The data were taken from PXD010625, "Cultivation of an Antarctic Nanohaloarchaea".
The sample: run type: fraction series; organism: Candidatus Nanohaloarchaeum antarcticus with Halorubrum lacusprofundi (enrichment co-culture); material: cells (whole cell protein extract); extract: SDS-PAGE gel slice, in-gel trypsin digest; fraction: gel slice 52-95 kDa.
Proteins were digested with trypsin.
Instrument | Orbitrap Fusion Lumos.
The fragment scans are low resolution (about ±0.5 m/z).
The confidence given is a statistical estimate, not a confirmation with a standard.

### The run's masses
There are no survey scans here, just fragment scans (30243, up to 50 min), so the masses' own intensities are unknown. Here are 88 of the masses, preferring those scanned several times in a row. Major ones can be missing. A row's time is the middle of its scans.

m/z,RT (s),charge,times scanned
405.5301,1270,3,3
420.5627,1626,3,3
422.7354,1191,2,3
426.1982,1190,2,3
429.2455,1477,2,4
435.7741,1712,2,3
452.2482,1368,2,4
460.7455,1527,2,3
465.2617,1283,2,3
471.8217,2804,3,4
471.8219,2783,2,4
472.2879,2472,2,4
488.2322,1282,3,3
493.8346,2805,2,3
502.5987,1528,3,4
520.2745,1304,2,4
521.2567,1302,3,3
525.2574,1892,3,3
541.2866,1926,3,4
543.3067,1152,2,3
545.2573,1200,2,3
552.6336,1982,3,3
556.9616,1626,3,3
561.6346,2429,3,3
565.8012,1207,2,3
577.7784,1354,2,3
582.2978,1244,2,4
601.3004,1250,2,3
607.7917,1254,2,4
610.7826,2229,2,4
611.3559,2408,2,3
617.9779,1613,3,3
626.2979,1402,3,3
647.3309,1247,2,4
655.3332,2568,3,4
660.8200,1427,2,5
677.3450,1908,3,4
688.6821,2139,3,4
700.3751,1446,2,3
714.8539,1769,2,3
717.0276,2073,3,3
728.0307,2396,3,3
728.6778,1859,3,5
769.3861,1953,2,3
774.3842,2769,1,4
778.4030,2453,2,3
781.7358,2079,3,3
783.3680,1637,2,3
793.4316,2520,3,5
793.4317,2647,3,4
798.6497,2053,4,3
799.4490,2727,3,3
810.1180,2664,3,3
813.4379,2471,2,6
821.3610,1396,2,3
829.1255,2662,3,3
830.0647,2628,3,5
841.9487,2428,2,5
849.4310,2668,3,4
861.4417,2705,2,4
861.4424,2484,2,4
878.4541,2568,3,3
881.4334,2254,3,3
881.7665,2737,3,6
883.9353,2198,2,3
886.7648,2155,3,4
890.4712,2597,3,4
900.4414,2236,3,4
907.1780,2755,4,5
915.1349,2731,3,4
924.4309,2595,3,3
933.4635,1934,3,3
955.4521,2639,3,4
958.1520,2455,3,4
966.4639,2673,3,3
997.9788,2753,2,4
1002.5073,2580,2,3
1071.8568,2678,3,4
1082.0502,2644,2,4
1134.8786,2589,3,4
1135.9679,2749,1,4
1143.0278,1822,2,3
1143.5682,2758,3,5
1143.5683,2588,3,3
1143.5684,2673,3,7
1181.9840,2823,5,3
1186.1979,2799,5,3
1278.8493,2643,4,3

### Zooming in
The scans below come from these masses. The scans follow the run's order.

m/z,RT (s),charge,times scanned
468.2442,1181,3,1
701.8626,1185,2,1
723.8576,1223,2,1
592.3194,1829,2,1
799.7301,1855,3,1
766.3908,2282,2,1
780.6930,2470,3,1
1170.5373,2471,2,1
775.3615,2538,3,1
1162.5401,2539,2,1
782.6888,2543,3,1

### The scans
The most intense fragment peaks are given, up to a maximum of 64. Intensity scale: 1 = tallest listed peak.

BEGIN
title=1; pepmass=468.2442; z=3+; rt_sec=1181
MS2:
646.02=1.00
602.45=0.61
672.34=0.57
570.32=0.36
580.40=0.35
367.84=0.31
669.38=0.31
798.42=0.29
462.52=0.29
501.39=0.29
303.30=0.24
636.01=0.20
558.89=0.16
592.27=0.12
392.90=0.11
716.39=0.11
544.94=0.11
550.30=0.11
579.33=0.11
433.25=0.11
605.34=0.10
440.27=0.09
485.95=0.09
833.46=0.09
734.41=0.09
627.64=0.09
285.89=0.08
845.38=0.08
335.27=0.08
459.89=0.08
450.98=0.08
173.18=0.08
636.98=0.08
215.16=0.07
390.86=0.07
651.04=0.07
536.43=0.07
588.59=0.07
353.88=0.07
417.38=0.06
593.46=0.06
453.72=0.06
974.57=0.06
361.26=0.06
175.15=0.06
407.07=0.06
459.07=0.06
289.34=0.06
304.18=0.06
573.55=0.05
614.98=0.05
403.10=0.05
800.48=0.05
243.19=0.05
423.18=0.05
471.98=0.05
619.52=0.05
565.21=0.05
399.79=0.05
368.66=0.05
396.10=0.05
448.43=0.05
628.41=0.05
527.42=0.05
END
Likeliest peptide: RTPLHEVHEER [0.99]
Fragment annotation:
175.15  y1
433.25  y3
570.32  y4
285.89  y4++
669.38  y5
335.27  y5++
798.42  y6
399.79  y6++
573.55  y9++
605.34  b5
303.30  b5++
734.41  b6
367.84  b6++
833.46  b7
417.38  b7++
485.95  b8++
550.30  b9++
716.39  b6-H2O
462.52  precursor-H2O+++

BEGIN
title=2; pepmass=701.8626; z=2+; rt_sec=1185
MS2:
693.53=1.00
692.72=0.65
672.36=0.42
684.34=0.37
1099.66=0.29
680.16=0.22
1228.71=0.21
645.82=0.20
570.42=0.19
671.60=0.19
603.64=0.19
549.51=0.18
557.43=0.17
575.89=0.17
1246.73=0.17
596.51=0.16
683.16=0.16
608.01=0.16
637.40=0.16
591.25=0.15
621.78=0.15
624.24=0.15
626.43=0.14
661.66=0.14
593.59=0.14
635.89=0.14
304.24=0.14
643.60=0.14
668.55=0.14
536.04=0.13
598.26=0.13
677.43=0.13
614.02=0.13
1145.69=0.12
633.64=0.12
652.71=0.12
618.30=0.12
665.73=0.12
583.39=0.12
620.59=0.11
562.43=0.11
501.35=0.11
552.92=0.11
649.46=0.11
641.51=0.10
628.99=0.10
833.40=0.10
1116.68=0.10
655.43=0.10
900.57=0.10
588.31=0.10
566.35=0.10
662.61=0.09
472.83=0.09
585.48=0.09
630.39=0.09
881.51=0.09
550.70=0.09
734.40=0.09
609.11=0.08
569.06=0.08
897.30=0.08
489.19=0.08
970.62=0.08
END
The same neutral mass as scan 1, in a different charge state and at about the same time. Shared peaks include scan 1's b6, b7 and y4.
Likeliest peptide: RTPLHEVHEER [0.95]
Fragment annotation:
304.24  y2
570.42  y4
1145.69  y9
1246.73  y10
734.40  b6
833.40  b7
970.62  b8
1099.66  b9
1228.71  b10
588.31  b5-NH3
692.72  precursor-H2O++

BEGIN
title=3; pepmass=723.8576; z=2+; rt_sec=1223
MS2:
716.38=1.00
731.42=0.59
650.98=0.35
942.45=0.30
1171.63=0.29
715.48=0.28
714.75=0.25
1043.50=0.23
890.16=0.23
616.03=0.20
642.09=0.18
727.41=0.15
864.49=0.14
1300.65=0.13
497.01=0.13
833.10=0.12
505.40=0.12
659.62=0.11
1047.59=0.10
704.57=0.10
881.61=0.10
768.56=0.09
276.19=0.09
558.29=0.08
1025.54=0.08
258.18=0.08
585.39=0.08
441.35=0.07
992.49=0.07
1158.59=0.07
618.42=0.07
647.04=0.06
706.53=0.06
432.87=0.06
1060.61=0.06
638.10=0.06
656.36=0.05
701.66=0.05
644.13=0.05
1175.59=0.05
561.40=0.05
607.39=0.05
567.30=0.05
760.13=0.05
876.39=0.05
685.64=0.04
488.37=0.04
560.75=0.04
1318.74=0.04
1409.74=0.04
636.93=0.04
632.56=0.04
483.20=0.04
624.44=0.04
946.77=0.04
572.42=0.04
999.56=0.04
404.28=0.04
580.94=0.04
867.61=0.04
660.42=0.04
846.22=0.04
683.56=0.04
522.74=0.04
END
Likeliest peptide: SEDRLDPETKEK [0.99]
Fragment annotation:
276.19  y2
404.28  y3
505.40  y4
731.42  y6
558.29  y9++
616.03  y10++
716.38  b6
942.45  b8
1043.50  b9
1171.63  b10
1300.65  b11
650.98  b11++
258.18  y2-H2O
1025.54  b9-H2O
714.75  precursor-H2O++

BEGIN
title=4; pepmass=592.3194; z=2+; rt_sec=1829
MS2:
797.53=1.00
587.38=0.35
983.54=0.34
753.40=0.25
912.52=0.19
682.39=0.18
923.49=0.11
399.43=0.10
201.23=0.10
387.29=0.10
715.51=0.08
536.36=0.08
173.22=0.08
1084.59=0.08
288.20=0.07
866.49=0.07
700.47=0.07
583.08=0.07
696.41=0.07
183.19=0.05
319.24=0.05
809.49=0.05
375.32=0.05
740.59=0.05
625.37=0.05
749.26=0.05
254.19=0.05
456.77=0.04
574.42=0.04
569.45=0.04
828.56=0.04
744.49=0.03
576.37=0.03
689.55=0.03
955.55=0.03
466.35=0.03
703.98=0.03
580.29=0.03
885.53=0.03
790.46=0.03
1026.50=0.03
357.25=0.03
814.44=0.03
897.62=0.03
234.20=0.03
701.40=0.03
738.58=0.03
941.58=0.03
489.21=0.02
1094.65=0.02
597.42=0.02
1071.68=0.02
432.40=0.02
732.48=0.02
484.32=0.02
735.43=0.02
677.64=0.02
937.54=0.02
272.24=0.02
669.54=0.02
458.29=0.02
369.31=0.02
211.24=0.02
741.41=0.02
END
Likeliest peptide: VTADPLPDSLR [0.99]
Fragment annotation:
288.20  y2
375.32  y3
587.38  y5
700.47  y6
797.53  y7
399.43  y7++
912.52  y8
456.77  y8++
983.54  y9
1084.59  y10
201.23  b2
272.24  b3
387.29  b4
484.32  b5
597.42  b6
809.49  b8
357.25  y3-H2O
682.39  y6-H2O
183.19  b2-H2O
254.19  b3-H2O
369.31  b4-H2O
466.35  b5-H2O
173.22  a2
701.40  y6 M+1

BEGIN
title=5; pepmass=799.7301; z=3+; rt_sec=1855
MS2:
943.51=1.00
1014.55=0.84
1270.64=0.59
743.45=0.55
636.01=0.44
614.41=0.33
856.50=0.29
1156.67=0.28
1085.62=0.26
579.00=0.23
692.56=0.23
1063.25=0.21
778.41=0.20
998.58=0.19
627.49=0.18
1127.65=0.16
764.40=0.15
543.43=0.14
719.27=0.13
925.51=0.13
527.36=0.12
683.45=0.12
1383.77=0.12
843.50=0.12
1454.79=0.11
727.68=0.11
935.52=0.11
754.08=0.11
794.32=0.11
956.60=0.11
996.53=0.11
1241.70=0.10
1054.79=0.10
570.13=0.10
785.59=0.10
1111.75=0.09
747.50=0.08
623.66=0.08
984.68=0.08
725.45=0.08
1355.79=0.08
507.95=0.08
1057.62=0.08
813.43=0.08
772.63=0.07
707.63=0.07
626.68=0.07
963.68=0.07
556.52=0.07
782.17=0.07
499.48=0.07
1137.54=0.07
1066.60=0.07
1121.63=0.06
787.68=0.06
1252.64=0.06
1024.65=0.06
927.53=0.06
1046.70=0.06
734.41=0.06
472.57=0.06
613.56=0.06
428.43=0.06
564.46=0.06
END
Likeliest peptide: TGNPTRTDLEANLASLESGSHAR [0.99]
Fragment annotation:
527.36  y5
614.41  y6
743.45  y7
856.50  y8
943.51  y9
1014.55  y10
507.95  y10++
1127.65  y11
564.46  y11++
1241.70  y12
1063.25  y20++
747.50  y21+++
627.49  b6
843.50  b8
956.60  b9
1085.62  b10
543.43  b10++
1156.67  b11
579.00  b11++
1270.64  b12
636.01  b12++
1383.77  b13
692.56  b13++
1454.79  b14
725.45  y7-H2O
925.51  y9-H2O
996.53  y10-H2O
1252.64  b12-H2O
683.45  b13-H2O++
1057.62  a10

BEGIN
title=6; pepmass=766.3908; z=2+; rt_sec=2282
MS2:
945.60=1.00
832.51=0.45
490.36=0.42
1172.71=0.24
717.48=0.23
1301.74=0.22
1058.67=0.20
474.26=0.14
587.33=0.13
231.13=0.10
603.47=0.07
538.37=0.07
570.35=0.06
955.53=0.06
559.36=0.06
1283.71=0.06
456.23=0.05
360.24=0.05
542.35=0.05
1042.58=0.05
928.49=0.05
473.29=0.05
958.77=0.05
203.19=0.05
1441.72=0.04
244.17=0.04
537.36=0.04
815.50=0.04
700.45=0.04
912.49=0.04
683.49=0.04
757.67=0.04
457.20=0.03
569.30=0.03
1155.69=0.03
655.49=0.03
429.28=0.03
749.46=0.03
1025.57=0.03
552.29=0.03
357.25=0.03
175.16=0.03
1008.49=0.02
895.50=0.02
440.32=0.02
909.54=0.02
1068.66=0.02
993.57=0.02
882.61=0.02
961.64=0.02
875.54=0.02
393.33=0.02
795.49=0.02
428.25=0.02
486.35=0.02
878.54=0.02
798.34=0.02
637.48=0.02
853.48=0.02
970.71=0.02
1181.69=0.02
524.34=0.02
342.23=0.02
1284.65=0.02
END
Likeliest peptide: TEENILDNIPFAR [0.99]
Fragment annotation:
175.16  y1
393.33  y3
490.36  y4
603.47  y5
717.48  y6
832.51  y7
945.60  y8
1058.67  y9
1172.71  y10
1301.74  y11
231.13  b2
360.24  b3
474.26  b4
587.33  b5
1042.58  b9
928.49  y8-NH3
1155.69  y10-NH3
1283.71  y11-H2O
342.23  b3-H2O
456.23  b4-H2O
569.30  b5-H2O
570.35  b5-NH3
683.49  b6-NH3
798.34  b7-NH3
912.49  b8-NH3
1025.57  b9-NH3
203.19  a2
559.36  a5

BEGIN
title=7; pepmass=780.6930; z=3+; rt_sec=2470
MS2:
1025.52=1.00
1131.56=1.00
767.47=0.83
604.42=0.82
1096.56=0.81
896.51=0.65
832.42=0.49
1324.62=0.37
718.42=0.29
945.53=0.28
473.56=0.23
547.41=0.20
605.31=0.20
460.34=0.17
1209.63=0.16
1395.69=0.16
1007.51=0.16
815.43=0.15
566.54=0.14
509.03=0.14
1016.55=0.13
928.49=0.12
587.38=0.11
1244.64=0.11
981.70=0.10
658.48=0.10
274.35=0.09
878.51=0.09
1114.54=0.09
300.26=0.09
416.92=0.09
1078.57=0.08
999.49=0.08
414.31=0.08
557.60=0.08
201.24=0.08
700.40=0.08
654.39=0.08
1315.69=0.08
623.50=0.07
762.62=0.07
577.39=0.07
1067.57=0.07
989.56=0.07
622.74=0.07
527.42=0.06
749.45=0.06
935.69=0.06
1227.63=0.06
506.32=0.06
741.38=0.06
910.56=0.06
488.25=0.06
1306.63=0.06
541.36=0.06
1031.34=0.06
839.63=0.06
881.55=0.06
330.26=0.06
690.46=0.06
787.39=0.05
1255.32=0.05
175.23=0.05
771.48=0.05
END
Likeliest peptide: M(ox)GADDVLNLADLAEEYGSGEVR [0.99]
Fragment annotation:
175.23  y1
460.34  y4
547.41  y5
604.42  y6
767.47  y7
896.51  y8
1025.52  y9
1096.56  y10
1209.63  y11
1324.62  y12
1395.69  y13
506.32  b5
718.42  b7
832.42  b8
416.92  b8++
945.53  b9
473.56  b9++
1016.55  b10
509.03  b10++
1131.56  b11
566.54  b11++
1244.64  b12
1315.69  b13
658.48  b13++
787.39  b15++
749.45  y7-H2O
878.51  y8-H2O
1007.51  y9-H2O
1078.57  y10-H2O
1306.63  y12-H2O
488.25  b5-H2O
700.40  b7-H2O
815.43  b8-NH3
928.49  b9-NH3
999.49  b10-NH3
1114.54  b11-NH3
1227.63  b12-NH3
577.39  a6
274.35  y2 or y5++
587.38  y6-NH3 or b6-H2O

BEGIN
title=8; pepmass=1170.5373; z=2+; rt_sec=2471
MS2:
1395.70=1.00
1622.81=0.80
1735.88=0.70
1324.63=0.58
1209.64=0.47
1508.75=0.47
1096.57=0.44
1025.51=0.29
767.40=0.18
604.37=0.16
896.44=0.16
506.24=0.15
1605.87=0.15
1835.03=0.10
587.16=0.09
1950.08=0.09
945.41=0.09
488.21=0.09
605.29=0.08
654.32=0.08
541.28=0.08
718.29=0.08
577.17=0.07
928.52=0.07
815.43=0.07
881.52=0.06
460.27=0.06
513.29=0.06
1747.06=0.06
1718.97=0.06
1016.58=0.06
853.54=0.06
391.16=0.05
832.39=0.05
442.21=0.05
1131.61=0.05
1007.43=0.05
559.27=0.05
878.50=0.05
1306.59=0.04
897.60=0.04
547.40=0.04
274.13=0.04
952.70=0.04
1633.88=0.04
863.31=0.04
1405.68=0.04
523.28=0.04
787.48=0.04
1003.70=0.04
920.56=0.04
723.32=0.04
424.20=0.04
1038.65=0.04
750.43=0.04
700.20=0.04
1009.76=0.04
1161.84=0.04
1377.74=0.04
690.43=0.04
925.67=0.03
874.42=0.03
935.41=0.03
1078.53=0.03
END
Same neutral mass as scan 7, in a different charge state and at about the same time. Recurring here: that scan's y6, y7, y8, y9, y10, y11, y12 and y13.
Likeliest peptide: M(ox)GADDVLNLADLAEEYGSGEVR [0.99]
Fragment annotation:
274.13  y2
460.27  y4
547.40  y5
604.37  y6
767.40  y7
896.44  y8
1025.51  y9
1096.57  y10
1209.64  y11
1324.63  y12
1395.70  y13
1508.75  y14
1622.81  y15
1735.88  y16
1835.03  y17
1950.08  y18
391.16  b4
506.24  b5
718.29  b7
832.39  b8
945.41  b9
1016.58  b10
1131.61  b11
442.21  y4-H2O
750.43  y7-NH3
878.50  y8-H2O
1007.43  y9-H2O
1078.53  y10-H2O
1306.59  y12-H2O
1377.74  y13-H2O
1605.87  y15-NH3
488.21  b5-H2O
587.16  b6-H2O
700.20  b7-H2O
815.43  b8-NH3
928.52  b9-NH3
690.43  a7
897.60  y8 M+1

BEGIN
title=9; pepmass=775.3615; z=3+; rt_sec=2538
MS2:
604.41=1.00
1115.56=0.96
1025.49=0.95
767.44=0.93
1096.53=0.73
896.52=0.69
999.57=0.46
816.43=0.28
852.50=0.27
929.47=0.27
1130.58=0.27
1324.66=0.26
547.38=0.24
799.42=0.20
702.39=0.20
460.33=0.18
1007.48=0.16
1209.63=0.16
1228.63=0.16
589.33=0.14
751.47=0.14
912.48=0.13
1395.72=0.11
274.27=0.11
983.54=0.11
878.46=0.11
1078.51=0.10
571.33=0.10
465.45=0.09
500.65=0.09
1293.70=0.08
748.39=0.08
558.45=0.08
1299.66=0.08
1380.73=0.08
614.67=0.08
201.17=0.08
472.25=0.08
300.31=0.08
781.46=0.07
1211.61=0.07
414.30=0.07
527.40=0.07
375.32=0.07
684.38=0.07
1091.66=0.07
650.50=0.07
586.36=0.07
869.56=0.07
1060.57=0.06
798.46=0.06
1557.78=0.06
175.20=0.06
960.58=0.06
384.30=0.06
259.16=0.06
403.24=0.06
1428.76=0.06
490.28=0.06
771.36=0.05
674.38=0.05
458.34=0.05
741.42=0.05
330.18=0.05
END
Relative to scan 7, this peptide measures about 15.99 Da lighter. Shared peaks include scan 7's y6, y7, y8, y9, y10, y11, y12 and y13. Shifted by that mass, divided by the ion's charge: that scan's b5 to 490.28, b7 to 702.39, b8 to 816.43, b9 to 929.47, b9++ to 465.45.
Likeliest peptide: MGADDVLNLADLAEEYGSGEVR [0.99]
Fragment annotation:
175.20  y1
274.27  y2
403.24  y3
460.33  y4
547.38  y5
604.41  y6
767.44  y7
384.30  y7++
896.52  y8
1025.49  y9
1096.53  y10
1209.63  y11
1324.66  y12
1395.72  y13
375.32  b4
490.28  b5
589.33  b6
702.39  b7
816.43  b8
929.47  b9
465.45  b9++
1115.56  b11
558.45  b11++
1228.63  b12
1299.66  b13
650.50  b13++
1428.76  b14
1557.78  b15
586.36  y6-H2O
878.46  y8-H2O
1007.48  y9-H2O
1078.51  y10-H2O
472.25  b5-H2O
571.33  b6-H2O
684.38  b7-H2O
798.46  b8-H2O
799.42  b8-NH3
912.48  b9-NH3
983.54  b10-NH3
1211.61  b12-NH3
674.38  a7

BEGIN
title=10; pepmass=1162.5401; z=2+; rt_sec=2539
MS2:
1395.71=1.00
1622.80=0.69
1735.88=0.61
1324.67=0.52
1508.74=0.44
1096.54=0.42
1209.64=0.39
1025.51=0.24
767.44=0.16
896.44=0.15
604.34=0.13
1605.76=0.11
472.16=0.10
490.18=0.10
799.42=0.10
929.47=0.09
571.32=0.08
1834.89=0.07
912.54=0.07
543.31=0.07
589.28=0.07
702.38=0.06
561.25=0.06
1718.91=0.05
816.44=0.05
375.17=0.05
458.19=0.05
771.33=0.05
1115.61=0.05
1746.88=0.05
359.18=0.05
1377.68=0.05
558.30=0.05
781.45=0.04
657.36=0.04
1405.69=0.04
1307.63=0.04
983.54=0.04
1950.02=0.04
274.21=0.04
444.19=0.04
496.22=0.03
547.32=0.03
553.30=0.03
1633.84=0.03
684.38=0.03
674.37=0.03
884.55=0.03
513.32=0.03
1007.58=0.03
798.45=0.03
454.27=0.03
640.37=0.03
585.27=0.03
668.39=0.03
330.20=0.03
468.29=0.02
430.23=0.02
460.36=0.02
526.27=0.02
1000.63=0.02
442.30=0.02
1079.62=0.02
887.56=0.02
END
The same neutral mass as scan 9, at another charge and at about the same time. The peaks in common include scan 9's y6, y7, y8, y9, y10, y11, y12 and y13.
Likeliest peptide: MGADDVLNLADLAEEYGSGEVR [0.99]
Fragment annotation:
274.21  y2
460.36  y4
547.32  y5
604.34  y6
767.44  y7
896.44  y8
1025.51  y9
1096.54  y10
1209.64  y11
1324.67  y12
1395.71  y13
1508.74  y14
1622.80  y15
1735.88  y16
1834.89  y17
1950.02  y18
375.17  b4
490.18  b5
589.28  b6
702.38  b7
816.44  b8
929.47  b9
1000.63  b10
1115.61  b11
442.30  y4-H2O
1007.58  y9-H2O
1079.62  y10-NH3
1307.63  y12-NH3
1377.68  y13-H2O
1605.76  y15-NH3
1718.91  y16-NH3
472.16  b5-H2O
571.32  b6-H2O
684.38  b7-H2O
798.45  b8-H2O
799.42  b8-NH3
912.54  b9-NH3
983.54  b10-NH3
561.25  a6
674.37  a7

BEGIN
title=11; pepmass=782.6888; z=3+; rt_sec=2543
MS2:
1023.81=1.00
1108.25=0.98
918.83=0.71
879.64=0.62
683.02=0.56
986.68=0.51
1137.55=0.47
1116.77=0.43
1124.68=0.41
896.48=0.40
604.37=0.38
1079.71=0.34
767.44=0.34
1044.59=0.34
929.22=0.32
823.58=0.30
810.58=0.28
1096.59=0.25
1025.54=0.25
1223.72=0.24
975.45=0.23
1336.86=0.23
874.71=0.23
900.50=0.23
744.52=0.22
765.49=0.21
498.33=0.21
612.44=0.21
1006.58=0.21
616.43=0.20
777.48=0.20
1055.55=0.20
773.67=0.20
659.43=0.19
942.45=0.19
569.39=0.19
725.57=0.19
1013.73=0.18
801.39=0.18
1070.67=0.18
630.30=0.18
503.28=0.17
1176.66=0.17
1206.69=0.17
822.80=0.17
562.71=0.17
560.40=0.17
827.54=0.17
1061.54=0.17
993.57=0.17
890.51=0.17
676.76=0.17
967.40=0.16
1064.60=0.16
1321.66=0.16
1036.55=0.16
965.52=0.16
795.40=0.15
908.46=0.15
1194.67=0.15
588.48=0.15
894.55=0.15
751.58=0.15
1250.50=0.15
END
Compared with scan 10, this peptide measures about 21.98 Da heavier. Recurring here: scan 10's y6, y7, y8, y9 and y10. Shifted by that mass: that scan's b11 to 1137.55.
Likeliest peptide: MGADDVLNLADLAEEYGSGEVR plus a sodium ion in place of a proton (+21.982 Da), site not determined [0.90]
Fragment annotation:
604.37  y6
767.44  y7
896.48  y8
1025.54  y9
1096.59  y10
879.64  y16++
929.22  y17++
986.68  y18++
1079.71  y20++
1108.25  y21++
1137.55  b11
569.39  b11++
1321.66  b13
900.50  b17++
560.40  b11-H2O++

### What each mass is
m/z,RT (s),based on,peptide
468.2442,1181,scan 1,RTPLHEVHEER
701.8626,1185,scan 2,RTPLHEVHEER
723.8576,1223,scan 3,SEDRLDPETKEK
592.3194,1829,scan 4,VTADPLPDSLR
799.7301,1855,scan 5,TGNPTRTDLEANLASLESGSHAR
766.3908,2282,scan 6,TEENILDNIPFAR
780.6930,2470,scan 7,M(ox)GADDVLNLADLAEEYGSGEVR
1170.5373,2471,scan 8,M(ox)GADDVLNLADLAEEYGSGEVR
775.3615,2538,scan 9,MGADDVLNLADLAEEYGSGEVR
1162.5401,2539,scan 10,MGADDVLNLADLAEEYGSGEVR
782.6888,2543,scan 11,"MGADDVLNLADLAEEYGSGEVR, carrying a sodium ion in place of a proton (+21.982 Da) at an undetermined site"